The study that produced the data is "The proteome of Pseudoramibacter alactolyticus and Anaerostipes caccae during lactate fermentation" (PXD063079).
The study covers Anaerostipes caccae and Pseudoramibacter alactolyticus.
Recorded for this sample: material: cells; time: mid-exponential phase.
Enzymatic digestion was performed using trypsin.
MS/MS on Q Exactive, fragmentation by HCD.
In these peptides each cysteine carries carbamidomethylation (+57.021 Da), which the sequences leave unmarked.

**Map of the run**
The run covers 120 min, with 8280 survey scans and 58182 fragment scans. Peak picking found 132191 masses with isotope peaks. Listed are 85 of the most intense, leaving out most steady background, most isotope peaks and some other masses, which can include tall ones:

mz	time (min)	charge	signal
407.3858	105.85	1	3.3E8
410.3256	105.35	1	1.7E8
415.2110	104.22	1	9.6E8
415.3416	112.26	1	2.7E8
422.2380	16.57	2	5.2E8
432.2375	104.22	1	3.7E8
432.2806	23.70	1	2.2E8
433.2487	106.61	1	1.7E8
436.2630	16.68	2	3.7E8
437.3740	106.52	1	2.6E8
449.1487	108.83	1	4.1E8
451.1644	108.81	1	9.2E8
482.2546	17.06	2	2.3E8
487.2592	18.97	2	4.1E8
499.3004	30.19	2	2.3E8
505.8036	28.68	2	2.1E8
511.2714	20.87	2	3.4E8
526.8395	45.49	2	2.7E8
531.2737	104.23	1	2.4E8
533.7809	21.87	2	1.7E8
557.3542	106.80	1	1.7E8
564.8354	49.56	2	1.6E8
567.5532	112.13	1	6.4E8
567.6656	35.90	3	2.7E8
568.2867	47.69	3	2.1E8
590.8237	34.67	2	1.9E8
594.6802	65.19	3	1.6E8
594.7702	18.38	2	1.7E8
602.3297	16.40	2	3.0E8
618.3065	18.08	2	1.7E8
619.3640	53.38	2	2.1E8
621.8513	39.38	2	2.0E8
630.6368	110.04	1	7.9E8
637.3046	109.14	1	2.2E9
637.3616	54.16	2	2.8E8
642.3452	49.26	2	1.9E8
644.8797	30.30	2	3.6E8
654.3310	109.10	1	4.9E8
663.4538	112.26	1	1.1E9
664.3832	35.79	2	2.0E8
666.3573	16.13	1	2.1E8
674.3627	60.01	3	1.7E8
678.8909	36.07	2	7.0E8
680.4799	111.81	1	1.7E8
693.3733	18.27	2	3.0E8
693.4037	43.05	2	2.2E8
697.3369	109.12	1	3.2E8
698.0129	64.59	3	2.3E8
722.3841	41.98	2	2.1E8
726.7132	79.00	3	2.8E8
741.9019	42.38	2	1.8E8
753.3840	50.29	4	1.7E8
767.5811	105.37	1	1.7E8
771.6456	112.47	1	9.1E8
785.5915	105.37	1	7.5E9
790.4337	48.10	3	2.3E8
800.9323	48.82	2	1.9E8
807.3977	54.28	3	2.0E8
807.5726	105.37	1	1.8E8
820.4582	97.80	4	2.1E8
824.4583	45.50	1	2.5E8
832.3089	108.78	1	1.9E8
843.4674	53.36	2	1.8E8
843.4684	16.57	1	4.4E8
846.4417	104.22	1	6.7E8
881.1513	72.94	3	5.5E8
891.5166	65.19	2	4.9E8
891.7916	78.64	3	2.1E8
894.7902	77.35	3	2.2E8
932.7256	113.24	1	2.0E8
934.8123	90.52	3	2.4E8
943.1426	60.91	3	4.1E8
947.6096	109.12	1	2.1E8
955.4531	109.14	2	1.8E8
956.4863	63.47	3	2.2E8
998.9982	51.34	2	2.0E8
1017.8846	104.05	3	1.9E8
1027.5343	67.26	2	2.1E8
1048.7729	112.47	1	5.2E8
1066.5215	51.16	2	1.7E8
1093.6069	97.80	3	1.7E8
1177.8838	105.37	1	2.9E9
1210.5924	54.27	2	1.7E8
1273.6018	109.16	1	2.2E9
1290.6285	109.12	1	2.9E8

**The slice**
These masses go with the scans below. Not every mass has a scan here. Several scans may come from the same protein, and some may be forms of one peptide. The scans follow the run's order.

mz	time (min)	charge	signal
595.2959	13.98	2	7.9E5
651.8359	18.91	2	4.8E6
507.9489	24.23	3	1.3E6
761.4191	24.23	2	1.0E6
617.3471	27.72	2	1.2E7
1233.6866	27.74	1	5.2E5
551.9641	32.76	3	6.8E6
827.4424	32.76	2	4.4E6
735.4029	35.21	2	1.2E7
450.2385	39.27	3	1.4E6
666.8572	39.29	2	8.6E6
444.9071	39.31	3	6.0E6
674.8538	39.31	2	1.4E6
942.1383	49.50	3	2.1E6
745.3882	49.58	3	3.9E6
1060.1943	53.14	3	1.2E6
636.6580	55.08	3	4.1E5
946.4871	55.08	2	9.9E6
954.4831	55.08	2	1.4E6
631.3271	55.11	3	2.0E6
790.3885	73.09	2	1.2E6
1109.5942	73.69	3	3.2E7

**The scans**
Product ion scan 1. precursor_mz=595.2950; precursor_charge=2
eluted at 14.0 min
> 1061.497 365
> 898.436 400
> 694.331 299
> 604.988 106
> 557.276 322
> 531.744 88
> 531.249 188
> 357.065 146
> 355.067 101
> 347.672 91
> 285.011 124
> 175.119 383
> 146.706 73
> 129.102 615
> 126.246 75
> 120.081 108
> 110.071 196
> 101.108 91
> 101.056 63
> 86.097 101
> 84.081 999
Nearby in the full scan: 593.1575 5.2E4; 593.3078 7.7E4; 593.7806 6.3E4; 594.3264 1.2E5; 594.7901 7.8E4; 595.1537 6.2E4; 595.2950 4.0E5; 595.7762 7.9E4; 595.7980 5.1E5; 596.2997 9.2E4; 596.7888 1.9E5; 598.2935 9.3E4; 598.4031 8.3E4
Marked peaks:
84.081  imm. K-NH3
101.108  a1
110.071  imm. H
120.081  imm. F
175.119  y1
347.672  y6 2+
531.249  y9 2+
557.276  y5
694.331  y6
898.436  y8
1061.497  y9
Ranking:
  KYGFHGTSHR (prob. 0.90)

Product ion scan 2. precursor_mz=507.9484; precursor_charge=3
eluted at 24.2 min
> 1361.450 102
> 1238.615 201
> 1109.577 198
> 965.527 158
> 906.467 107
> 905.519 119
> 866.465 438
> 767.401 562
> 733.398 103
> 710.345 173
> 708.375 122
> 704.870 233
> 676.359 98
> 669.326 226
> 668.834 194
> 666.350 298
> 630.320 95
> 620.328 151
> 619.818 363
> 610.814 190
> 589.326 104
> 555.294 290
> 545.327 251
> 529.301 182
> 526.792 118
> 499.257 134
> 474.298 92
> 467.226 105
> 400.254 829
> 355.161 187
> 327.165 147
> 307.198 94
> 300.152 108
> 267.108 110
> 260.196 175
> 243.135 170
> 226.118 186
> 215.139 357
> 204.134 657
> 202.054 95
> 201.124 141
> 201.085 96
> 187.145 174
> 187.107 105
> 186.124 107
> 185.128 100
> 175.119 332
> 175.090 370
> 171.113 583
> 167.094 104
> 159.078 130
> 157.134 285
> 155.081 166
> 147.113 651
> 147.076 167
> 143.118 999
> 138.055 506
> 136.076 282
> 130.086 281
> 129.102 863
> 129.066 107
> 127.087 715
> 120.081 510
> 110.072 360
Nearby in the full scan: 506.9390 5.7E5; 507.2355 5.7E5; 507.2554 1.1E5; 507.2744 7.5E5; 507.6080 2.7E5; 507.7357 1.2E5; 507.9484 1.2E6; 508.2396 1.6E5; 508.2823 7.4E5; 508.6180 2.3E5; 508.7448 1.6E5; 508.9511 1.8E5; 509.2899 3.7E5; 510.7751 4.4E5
Marked peaks:
110.072  imm. H
129.102  y1-H2O
130.086  y1-NH3
143.118  a2
147.113  y1
171.113  b2
186.124  y2-H2O
187.107  y2-NH3
201.124  internal VT
204.134  y2
215.139  internal IE-CO
243.135  internal IE
267.108  internal HE
300.152  internal GIE
400.254  y4
526.792  y10 2+
529.301  y5
555.294  y11 2+
610.814  y12-H2O 2+
619.818  y12 2+
666.350  y6
676.359  y13 2+
704.870  y14 2+
767.401  y7
866.465  y8
965.527  y9
1109.577  y11
1238.615  y12
Ranking:
  IGIEGSVVTHEPVGK (prob. 0.99)

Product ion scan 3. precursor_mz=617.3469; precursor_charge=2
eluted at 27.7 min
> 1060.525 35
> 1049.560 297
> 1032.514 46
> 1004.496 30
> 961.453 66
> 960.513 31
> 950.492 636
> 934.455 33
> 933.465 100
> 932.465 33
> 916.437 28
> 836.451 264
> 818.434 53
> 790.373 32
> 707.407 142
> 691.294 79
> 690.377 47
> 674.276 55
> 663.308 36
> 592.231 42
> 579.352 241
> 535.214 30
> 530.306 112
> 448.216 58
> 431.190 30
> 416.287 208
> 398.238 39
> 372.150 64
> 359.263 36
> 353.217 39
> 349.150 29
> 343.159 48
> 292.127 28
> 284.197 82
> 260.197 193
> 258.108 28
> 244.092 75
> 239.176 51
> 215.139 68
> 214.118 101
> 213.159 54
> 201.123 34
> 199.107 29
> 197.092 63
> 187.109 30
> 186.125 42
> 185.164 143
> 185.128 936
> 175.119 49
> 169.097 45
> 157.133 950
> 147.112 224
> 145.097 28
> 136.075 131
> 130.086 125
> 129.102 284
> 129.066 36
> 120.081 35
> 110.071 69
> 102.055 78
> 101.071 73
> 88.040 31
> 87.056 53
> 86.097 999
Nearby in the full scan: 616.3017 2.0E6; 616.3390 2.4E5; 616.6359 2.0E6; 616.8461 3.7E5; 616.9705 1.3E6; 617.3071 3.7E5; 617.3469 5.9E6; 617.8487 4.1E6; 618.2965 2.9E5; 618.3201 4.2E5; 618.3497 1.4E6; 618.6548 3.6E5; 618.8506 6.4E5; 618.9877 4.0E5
Marked peaks:
86.097  imm. L/I
87.056  imm. N
101.071  imm. Q
102.055  imm. E
129.102  y1-H2O
130.086  y1-NH3
136.075  imm. Y
147.112  y1
157.133  a2
185.128  b2
185.164  internal LV-CO
186.125  internal VN-CO
213.159  internal LV
214.118  internal VN
244.092  internal NE
258.108  internal EQ
260.197  y2
284.197  b3
292.127  internal QY
343.159  internal VNE
349.150  internal QYG
359.263  y3
372.150  internal NEQ
398.238  b4
416.287  y4
448.216  internal QYGV
535.214  internal NEQY
579.352  y5
690.377  y6-NH3
707.407  y6
818.434  y7-H2O
836.451  y7
933.465  y8-NH3
950.492  y8
1049.560  y9
Ranking:
  ALVNEQYGVIK (prob. 0.99)

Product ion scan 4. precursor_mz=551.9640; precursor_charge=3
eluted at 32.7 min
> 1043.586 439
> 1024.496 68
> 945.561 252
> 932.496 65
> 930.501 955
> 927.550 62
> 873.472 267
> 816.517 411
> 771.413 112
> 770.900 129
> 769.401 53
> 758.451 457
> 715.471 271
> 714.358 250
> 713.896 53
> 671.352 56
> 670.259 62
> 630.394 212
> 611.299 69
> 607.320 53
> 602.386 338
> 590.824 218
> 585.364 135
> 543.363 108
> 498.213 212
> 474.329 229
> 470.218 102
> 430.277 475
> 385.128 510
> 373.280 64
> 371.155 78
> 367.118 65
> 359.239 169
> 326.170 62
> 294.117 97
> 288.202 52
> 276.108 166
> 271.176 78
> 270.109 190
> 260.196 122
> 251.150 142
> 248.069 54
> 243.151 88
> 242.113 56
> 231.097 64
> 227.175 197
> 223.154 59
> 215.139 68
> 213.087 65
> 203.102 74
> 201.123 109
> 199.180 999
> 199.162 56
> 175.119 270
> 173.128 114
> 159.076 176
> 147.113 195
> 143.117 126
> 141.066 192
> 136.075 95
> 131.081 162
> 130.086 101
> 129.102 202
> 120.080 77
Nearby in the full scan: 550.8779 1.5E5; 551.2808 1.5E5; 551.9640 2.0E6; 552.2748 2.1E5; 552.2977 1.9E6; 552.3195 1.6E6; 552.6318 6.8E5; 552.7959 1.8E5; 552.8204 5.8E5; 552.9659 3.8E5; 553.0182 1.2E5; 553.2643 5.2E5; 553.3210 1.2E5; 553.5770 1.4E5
Marked peaks:
131.081  internal AS-CO
141.066  internal AS-H2O
159.076  internal AS
173.128  internal IS-CO
175.119  y1
199.180  a2
201.123  internal IS
223.154  internal HL-CO
227.175  b2
248.069  internal SC
251.150  internal HL
271.176  y2-NH3
288.202  y2
359.239  y3
367.118  internal SCH-H2O
385.128  internal SCH
430.277  y4
498.213  internal ISCH
543.363  y5
590.824  y12 2+
611.299  b5
630.394  y6
714.358  y14 2+
758.451  y8
770.900  y15 2+
873.472  y9
930.501  y10
1024.496  b10
1043.586  y11
Ranking:
  LISCHLGN(+0.98)GASIAAIR (prob. 0.99)

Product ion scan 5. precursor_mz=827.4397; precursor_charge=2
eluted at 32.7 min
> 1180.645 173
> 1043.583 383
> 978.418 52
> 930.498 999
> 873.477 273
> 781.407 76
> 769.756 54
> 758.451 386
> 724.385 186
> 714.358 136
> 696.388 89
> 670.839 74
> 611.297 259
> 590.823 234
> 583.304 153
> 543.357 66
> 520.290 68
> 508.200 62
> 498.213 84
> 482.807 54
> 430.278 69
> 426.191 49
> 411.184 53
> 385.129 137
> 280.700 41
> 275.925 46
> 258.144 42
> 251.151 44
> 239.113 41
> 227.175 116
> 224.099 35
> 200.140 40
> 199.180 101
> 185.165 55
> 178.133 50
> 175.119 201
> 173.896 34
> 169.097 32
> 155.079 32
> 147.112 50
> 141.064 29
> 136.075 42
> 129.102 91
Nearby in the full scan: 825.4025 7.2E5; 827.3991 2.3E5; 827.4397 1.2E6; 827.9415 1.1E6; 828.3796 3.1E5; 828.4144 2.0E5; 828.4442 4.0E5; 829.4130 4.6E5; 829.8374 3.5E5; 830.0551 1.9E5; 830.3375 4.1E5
Same neutral mass as scan 4, at another charge and at about the same time. Shared peaks include scan 4's y4, y5, y8, y9, y10, y11, y12 2+ and y14 2+.
Marked peaks:
175.119  y1
199.180  a2
227.175  b2
251.151  internal HL
385.129  internal SCH
411.184  internal CHL
430.278  y4
498.213  internal ISCH
543.357  y5
583.304  a5
590.823  y12 2+
611.297  b5
670.839  y13 2+
696.388  a6
714.358  y14 2+
724.385  b6
758.451  y8
781.407  b7
873.477  y9
930.498  y10
1043.583  y11
1180.645  y12
Ranking:
  LISCHLGN(+0.98)GASIAAIR (prob. 0.99)

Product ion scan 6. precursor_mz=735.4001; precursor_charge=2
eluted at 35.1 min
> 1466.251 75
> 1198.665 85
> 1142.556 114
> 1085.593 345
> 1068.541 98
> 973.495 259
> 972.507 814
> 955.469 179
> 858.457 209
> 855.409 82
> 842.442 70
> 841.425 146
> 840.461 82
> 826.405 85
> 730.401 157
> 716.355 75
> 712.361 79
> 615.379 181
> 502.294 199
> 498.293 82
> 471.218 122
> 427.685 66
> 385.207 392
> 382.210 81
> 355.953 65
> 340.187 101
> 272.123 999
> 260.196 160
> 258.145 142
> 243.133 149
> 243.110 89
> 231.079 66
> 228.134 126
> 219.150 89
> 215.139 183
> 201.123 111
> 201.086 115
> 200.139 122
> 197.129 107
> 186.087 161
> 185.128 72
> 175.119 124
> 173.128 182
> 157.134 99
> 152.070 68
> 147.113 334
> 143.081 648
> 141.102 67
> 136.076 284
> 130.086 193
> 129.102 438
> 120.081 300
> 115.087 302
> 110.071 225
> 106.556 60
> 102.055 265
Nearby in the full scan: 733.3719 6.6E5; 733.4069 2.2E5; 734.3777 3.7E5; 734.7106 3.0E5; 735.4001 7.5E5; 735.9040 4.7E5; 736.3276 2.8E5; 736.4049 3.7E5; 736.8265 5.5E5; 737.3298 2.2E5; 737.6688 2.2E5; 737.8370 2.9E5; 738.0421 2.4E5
Marked peaks:
102.055  imm. E
115.087  a2
129.102  y1-H2O
130.086  y1-NH3
143.081  b2
147.113  y1
200.139  internal LN-CO
201.086  internal AE
215.139  internal EL-CO
228.134  internal LN
243.110  internal NQ
243.133  internal EL
260.196  y2
272.123  b3
385.207  b4
471.218  internal LNQD
498.293  b5
502.294  y4
615.379  y5
730.401  y6
840.461  y7-H2O
841.425  y7-NH3
855.409  b8
858.457  y7
955.469  y8-NH3
972.507  y8
1085.593  y9
1198.665  y10
Ranking:
  AAELLNQDLNQLK (prob. 0.99)

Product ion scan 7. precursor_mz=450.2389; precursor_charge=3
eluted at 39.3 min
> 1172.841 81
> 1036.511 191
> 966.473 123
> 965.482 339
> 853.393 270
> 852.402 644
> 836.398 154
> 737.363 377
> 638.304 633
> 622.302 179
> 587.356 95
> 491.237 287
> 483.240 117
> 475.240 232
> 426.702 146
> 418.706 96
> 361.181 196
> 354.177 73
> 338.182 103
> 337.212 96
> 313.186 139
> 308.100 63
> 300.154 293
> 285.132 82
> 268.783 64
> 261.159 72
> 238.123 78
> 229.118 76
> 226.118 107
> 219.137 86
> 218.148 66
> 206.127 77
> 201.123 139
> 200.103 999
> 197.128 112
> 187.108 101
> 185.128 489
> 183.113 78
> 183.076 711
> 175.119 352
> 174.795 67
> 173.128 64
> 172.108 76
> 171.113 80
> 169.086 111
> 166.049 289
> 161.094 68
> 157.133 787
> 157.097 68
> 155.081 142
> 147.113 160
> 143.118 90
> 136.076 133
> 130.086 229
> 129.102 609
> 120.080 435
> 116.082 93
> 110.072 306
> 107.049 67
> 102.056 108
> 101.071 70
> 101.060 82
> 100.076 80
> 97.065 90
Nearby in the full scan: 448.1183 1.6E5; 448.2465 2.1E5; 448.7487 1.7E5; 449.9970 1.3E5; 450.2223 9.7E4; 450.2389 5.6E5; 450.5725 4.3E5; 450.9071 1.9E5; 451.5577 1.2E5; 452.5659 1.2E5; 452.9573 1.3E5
Marked peaks:
101.071  imm. Q
110.072  imm. H
120.080  imm. F
136.076  imm. Y
157.133  internal LA-CO
172.108  a2
175.119  y1
183.076  b2-NH3
185.128  internal LA
200.103  b2
201.123  internal LD-CO
229.118  internal LD
300.154  internal ALD
313.186  b3
338.182  y2
426.702  y6 2+
483.240  y7 2+
491.237  y3
638.304  y4
737.363  y5
852.402  y6
965.482  y7
1036.511  y8
Ranking:
  AQLALDVFH(+15.99)YR (prob. 0.65)

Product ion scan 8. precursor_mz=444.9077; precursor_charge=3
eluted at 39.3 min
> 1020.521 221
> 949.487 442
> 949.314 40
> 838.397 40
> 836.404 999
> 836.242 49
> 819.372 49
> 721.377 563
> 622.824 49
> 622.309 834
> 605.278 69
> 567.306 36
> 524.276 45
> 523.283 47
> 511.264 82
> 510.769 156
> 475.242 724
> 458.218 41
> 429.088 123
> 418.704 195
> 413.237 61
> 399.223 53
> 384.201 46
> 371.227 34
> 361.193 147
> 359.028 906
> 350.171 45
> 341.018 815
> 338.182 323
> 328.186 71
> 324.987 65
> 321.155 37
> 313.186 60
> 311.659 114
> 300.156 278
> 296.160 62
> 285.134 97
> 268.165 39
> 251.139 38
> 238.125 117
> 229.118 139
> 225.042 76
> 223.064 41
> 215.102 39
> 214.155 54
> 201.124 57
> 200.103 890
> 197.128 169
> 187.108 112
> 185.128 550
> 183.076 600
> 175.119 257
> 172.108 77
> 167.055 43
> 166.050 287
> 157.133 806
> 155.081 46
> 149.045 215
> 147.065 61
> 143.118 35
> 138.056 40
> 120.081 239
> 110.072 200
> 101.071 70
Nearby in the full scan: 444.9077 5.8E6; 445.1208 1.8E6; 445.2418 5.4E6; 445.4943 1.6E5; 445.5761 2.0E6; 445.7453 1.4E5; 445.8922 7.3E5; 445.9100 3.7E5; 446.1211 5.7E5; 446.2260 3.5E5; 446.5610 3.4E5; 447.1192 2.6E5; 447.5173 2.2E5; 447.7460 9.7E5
Marked peaks:
101.071  imm. Q
110.072  imm. H
120.081  imm. F
157.133  internal LA-CO
172.108  a2
175.119  y1
183.076  b2-NH3
185.128  internal LA
187.108  internal DV-CO
200.103  b2
201.124  internal LD-CO
215.102  internal DV
229.118  internal LD
238.125  y3 2+
285.134  internal FH
296.160  b3-NH3
300.156  internal ALD
311.659  y4 2+
313.186  b3
321.155  y2-NH3
328.186  internal LDV
338.182  y2
361.193  y5 2+
384.201  internal VFH
399.223  internal ALDV
413.237  internal LALD
418.704  y6 2+
458.218  y3-NH3
475.242  y3
510.769  y8 2+
567.306  y9 2+
605.278  y4-NH3
622.309  y4
622.824  y10-NH3 2+
721.377  y5
819.372  y6-NH3
836.404  y6
949.487  y7
1020.521  y8
Ranking:
  AQLALDVFHYR (prob. 0.99)

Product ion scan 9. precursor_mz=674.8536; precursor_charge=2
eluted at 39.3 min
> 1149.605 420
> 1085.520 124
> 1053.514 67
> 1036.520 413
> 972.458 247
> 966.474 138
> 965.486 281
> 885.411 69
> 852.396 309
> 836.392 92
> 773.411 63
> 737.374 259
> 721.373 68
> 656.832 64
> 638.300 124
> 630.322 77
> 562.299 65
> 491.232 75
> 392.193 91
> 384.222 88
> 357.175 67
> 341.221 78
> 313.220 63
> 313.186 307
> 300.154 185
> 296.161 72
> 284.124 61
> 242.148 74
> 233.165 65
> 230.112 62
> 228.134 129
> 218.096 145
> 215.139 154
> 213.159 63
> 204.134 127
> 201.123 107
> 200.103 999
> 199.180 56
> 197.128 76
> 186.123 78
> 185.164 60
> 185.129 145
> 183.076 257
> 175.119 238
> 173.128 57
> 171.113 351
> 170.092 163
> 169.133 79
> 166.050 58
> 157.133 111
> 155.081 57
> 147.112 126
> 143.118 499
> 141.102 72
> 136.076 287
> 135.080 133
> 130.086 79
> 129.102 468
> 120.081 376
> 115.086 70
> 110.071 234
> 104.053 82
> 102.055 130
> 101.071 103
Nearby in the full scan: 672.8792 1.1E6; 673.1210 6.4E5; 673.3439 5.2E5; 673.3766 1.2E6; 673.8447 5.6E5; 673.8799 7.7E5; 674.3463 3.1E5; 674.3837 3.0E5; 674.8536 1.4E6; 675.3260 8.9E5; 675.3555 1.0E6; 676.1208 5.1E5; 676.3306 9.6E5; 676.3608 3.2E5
Against scan 8, this peptide measures about 15.99 Da heavier. The peaks in common include that scan's b2, b3 and y1. Shifted by that mass: scan 8's y3 to 491.232, y4 to 638.300, y5 to 737.374, y6 to 852.396, y7 to 965.486.
Marked peaks:
101.071  imm. Q
110.071  imm. H
120.081  imm. F
136.076  imm. Y
157.133  internal LA-CO
175.119  y1
183.076  b2-NH3
185.129  internal LA
200.103  b2
242.148  internal QL
296.161  b3-NH3
300.154  internal ALD
313.186  b3
384.222  b4
491.232  y3
630.322  y10-H2O 2+
638.300  y4
737.374  y5
852.396  y6
965.486  y7
1036.520  y8
1149.605  y9
Ranking:
  AQLALDVFH(+15.99)YR (prob. 0.75)

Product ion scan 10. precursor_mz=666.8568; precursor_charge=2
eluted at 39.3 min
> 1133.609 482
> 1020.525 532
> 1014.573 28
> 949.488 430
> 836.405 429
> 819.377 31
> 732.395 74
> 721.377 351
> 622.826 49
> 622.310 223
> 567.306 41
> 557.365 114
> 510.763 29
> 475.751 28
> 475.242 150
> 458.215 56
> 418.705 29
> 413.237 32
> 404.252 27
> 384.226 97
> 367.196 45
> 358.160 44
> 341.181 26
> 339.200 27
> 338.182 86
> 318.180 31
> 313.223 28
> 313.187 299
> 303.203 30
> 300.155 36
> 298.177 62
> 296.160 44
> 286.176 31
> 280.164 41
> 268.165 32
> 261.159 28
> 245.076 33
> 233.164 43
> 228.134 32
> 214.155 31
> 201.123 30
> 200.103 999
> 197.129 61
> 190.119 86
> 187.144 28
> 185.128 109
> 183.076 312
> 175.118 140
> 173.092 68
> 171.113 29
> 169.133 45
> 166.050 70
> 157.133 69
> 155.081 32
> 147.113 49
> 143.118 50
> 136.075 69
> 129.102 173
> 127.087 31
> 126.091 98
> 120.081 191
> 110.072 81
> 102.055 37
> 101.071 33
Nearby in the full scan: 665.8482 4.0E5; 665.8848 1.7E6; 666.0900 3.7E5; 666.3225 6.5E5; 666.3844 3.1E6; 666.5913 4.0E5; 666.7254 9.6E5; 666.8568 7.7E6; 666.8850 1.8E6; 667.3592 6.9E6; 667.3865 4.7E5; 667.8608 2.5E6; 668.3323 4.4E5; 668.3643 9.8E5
The same neutral mass as scan 8, in a different charge state and at about the same time. Shared peaks include scan 8's y4, y5, y6, y6 2+, y7, y8, y8 2+ and y9 2+.
Marked peaks:
101.071  imm. Q
110.072  imm. H
120.081  imm. F
136.075  imm. Y
157.133  internal LA-CO
175.118  y1
183.076  b2-NH3
185.128  internal LA
200.103  b2
296.160  b3-NH3
300.155  internal ALD
313.187  b3
338.182  y2
367.196  b4-NH3
384.226  b4
413.237  internal LALD
418.705  y6 2+
458.215  y3-NH3
475.242  y3
510.763  y8 2+
567.306  y9 2+
622.310  y4
622.826  y10-NH3 2+
721.377  y5
819.377  y6-NH3
836.405  y6
949.488  y7
1020.525  y8
1133.609  y9
Ranking:
  AQLALDVFHYR (prob. 0.99)

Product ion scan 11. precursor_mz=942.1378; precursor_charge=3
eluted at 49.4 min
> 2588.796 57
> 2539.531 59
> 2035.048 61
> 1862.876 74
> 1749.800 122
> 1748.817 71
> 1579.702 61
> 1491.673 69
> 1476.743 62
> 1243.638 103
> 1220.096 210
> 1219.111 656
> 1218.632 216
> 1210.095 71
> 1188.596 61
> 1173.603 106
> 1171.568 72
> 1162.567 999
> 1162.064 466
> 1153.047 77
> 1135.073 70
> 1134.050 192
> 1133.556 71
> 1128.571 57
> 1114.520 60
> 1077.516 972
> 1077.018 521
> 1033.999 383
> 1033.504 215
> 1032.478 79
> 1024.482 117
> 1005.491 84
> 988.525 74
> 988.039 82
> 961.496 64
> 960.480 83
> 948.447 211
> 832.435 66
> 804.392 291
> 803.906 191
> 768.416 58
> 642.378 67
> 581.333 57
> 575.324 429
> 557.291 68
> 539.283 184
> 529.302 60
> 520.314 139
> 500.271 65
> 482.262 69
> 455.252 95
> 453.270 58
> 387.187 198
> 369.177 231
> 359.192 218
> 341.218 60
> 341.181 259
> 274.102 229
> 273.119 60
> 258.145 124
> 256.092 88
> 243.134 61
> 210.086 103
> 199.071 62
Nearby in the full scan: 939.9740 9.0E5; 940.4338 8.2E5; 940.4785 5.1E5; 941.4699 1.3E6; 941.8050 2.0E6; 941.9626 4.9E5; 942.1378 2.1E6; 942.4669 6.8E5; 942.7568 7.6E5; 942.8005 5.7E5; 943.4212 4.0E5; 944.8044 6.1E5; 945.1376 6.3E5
Marked peaks:
199.071  b2-H2O
256.092  b3-H2O
258.145  internal SGI
273.119  internal TGN
274.102  b3
341.218  internal GILG
359.192  a4
369.177  b4-H2O
387.187  b4
482.262  b5-H2O
500.271  b5
529.302  a6
539.283  b6-H2O
557.291  b6
575.324  y5
803.906  y14 2+
832.435  y8
948.447  y17 2+
960.480  y9
1024.482  y19-H2O 2+
1033.504  y19 2+
1033.999  y19 2+ isotope
1077.018  y20 2+
1077.516  y20 2+ isotope
1133.556  y21 2+
1134.050  y21 2+ isotope
1153.047  y22-H2O 2+
1162.064  y22 2+
1162.567  y22 2+ isotope
1171.568  y11-NH3
1188.596  y11
1210.095  y23-NH3 2+
1218.632  y23 2+
Ranking:
  ESGILGISGISSDFRDVEQAADTGNKR with an M+2 precursor (prob. 0.90)

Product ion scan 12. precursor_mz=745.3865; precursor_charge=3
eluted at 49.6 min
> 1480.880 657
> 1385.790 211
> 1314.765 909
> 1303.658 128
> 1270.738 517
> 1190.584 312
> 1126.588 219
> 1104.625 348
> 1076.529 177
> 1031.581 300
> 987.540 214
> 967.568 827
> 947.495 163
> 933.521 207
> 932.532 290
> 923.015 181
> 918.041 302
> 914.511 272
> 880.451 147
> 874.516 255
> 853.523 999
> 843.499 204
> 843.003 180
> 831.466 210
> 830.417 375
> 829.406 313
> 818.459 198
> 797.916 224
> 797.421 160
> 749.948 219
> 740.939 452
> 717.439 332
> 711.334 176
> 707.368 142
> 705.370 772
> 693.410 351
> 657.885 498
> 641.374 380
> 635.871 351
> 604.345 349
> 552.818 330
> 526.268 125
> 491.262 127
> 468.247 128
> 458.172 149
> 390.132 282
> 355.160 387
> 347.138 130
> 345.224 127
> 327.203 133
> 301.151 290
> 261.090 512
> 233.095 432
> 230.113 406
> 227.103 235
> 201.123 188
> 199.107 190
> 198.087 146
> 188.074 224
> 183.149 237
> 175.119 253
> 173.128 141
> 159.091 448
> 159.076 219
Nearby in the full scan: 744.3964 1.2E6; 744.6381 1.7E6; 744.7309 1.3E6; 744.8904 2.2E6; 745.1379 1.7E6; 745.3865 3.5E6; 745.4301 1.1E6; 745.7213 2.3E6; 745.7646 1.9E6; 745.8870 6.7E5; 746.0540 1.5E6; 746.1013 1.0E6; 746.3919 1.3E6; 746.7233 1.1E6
Marked peaks:
175.119  y1
233.095  a2
261.090  b2
345.224  y3
347.138  internal CSV
390.132  b3
552.818  y10 2+
657.885  y12 2+
693.410  y13 2+
749.948  y14 2+
843.003  y16 2+
843.499  y16 2+ isotope
853.523  y8
923.015  y17 2+
967.568  y9
987.540  y18 2+
1104.625  y10
1314.765  y12
1385.790  y13
Ranking:
  MEECSVLAPLHNPANLIGIR (prob. 0.99)

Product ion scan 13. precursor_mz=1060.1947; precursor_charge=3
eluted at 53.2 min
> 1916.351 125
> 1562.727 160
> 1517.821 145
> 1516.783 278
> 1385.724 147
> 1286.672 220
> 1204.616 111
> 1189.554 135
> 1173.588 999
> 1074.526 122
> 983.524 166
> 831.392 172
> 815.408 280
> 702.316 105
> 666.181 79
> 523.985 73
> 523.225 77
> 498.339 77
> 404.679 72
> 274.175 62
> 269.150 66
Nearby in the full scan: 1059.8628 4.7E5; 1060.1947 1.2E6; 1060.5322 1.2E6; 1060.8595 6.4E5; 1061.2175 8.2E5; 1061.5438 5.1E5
Marked peaks:
702.316  b6
815.408  b7
831.392  b16 2+
1074.526  b10
1173.588  y10
1189.554  b11
1286.672  y11
1385.724  y12
1516.783  y13
1562.727  b15
Ranking:
  RGEEMVISTADSATNVMVIPTNEELMIAR with an M+1 precursor (prob. 0.90)

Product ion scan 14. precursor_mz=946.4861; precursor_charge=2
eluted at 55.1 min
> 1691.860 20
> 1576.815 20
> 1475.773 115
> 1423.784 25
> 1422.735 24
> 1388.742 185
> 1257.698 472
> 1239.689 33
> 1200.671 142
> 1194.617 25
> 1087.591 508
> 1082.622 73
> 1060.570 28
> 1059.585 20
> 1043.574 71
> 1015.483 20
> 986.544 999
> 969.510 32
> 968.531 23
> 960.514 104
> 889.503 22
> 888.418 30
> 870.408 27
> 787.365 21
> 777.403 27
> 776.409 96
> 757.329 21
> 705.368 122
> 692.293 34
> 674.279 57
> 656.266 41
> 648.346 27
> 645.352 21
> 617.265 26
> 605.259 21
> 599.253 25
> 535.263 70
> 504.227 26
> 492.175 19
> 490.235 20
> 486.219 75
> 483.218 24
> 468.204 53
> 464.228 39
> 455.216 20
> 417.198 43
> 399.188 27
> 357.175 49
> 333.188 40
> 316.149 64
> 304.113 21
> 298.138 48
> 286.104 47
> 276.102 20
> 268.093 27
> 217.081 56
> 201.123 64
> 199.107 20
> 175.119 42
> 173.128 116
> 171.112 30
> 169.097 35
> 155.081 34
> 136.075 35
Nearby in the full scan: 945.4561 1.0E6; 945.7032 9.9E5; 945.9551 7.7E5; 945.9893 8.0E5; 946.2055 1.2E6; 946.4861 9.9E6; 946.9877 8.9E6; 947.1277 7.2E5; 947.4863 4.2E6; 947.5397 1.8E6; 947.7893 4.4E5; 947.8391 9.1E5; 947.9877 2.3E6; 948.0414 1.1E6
Marked peaks:
171.112  internal GL
173.128  a2
175.119  y1
199.107  internal TP
201.123  b2
217.081  internal DT
276.102  internal SMG
286.104  internal DTS-H2O
298.138  b3-H2O
304.113  internal DTS
316.149  b3
333.188  y3
399.188  b4-H2O
417.198  b4
464.228  y4
486.219  b5-H2O
504.227  b5
535.263  y5
617.265  b6-H2O
648.346  y6
674.279  b7-H2O
692.293  b7
705.368  y7
776.409  y8
787.365  b8-H2O
888.418  b9-H2O
889.503  y9
968.531  y10-H2O
969.510  y10-NH3
986.544  y10
1087.591  y11
1200.671  y12
1239.689  y13-H2O
1257.698  y13
1388.742  y14
1475.773  y15
1576.815  y16
1691.860  y17
Ranking:
  SIDTSMGLTPLAGLAMGTR (prob. 0.99)

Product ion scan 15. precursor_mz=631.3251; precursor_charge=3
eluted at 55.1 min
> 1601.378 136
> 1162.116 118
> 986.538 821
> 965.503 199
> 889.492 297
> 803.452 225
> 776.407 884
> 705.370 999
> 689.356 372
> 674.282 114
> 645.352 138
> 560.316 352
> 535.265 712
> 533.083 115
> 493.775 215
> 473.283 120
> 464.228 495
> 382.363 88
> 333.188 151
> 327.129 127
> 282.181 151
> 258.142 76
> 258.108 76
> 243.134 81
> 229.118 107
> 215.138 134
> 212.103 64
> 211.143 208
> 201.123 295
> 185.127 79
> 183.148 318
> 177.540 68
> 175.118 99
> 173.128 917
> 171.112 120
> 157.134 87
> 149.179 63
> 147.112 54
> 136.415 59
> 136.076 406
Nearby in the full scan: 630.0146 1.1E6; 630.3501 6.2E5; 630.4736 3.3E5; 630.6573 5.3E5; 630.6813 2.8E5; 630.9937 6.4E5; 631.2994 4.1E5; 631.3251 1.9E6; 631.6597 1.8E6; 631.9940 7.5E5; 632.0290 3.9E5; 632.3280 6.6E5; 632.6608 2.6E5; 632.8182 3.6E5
Same neutral mass as scan 14, at another charge and at about the same time. Recurring here: scan 14's y1, y3, y4, y5, y7, y8, y9 and y10.
Marked peaks:
157.134  internal LA-CO
171.112  internal GL
173.128  a2
175.118  y1
183.148  internal PL-CO
185.127  internal LA
201.123  b2
211.143  internal PL
215.138  internal LT
229.118  internal ID
282.181  internal PLA
333.188  y3
464.228  y4
493.775  y10 2+
535.265  y5
674.282  b7-H2O
705.370  y7
776.407  y8
889.492  y9
986.538  y10
Ranking:
  SIDTSMGLTPLAGLAMGTR (prob. 0.99)

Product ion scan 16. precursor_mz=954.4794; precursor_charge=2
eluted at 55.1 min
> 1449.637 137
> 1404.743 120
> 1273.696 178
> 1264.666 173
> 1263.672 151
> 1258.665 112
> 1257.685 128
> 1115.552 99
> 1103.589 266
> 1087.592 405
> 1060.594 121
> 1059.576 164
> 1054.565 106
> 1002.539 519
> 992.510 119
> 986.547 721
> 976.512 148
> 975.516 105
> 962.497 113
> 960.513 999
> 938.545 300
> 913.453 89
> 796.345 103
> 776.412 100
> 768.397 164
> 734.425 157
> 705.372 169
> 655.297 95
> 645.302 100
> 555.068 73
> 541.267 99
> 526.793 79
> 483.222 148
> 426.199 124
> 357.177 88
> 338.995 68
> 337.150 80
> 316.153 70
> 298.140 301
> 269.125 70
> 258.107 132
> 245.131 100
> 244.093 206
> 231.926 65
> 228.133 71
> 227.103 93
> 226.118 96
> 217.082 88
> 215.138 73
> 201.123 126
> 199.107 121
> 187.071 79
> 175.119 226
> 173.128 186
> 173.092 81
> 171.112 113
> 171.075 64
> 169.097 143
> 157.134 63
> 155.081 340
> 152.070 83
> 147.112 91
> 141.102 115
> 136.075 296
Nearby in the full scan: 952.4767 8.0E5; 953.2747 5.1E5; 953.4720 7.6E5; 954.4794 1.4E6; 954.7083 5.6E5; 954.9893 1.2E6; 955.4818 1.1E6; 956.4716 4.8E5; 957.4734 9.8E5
Relative to scan 14, this peptide measures about 15.99 Da heavier. Recurring here: scan 14's b2, b3, y1, y7, y8, y10, y11 and y13. Moved by the same mass: that scan's y14 to 1404.743.
Marked peaks:
173.128  a2
175.119  y1
201.123  b2
298.140  b3-H2O
316.153  b3
705.372  y7
776.412  y8
986.547  y10
1087.592  y11
1257.685  y13
1404.743  y14
Ranking:
  SIDTSM(+15.99)GLTPLAGLAMGTR (prob. 0.99)

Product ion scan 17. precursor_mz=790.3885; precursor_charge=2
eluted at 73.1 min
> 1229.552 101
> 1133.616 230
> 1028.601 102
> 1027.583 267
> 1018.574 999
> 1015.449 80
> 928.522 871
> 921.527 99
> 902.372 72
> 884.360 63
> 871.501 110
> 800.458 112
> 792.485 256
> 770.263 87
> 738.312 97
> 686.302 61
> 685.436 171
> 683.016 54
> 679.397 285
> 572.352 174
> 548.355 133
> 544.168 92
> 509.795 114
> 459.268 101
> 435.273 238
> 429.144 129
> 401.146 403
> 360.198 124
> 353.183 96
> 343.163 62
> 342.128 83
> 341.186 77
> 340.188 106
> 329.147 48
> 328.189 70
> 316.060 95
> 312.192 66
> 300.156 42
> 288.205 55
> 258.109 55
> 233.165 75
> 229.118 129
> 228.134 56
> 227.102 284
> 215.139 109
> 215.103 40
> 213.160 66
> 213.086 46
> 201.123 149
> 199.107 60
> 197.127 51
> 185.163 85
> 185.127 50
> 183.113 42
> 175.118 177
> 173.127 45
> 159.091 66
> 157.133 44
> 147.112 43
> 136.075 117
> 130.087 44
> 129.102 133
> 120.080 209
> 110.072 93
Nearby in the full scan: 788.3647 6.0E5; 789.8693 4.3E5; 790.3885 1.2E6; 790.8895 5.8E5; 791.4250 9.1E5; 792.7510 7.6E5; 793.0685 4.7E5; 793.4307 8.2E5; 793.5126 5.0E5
Marked peaks:
120.080  imm. F
175.118  y1
288.205  y2
340.188  internal PEI
342.128  internal DPE
435.273  y3
509.795  y8 2+
548.355  y4
679.397  y5
792.485  y6
921.527  y7
1018.574  y8
1133.616  y9
Ranking:
  CGDIDPEIMIFLR with an M+1 precursor (prob. 0.99)

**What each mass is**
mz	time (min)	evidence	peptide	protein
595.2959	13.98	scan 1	KYGFHGTSHR	ackA
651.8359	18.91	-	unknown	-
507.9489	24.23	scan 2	IGIEGSVVTHEPVGK	ackA
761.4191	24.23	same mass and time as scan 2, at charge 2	IGIEGSVVTHEPVGK	ackA
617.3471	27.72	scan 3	ALVNEQYGVIK	ackA
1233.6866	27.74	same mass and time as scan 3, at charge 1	ALVNEQYGVIK	ackA
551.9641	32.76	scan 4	LISCHLGN(+0.98)GASIAAIR	ackA
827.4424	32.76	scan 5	LISCHLGN(+0.98)GASIAAIR	ackA
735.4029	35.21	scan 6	AAELLNQDLNQLK	ackA
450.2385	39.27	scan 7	AQLALDVFH(+15.99)YR (uncertain)	ackA, if the peptide is right
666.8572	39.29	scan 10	AQLALDVFHYR	ackA
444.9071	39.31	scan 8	AQLALDVFHYR	ackA
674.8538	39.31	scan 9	AQLALDVFH(+15.99)YR (uncertain)	ackA, if the peptide is right
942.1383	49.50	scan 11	ESGILGISGISSDFRDVEQAADTGNKR with an M+2 precursor	ackA
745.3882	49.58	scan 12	MEECSVLAPLHNPANLIGIR	ackA
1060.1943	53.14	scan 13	RGEEMVISTADSATNVMVIPTNEELMIAR with an M+1 precursor	ackA
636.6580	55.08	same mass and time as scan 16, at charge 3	SIDTSM(+15.99)GLTPLAGLAMGTR	ackA
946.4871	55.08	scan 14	SIDTSMGLTPLAGLAMGTR	ackA
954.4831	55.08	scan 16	SIDTSM(+15.99)GLTPLAGLAMGTR	ackA
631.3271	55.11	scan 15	SIDTSMGLTPLAGLAMGTR	ackA
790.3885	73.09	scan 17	CGDIDPEIMIFLR with an M+1 precursor	ackA
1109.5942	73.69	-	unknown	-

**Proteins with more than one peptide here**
- Scans 1, 2, 3, 4, 5, 6, 8, 10, 11, 12, 13, 14, 15, 16 and 17: 11 peptides of Acetate kinase (ackA, E6MEM9). These scans cover residues 34-48, 70-80, 113-132, 176-185, 191-219, 223-254, 270-307 and 361-389 of its 398 residues. Scans 7 and 9 may belong here too.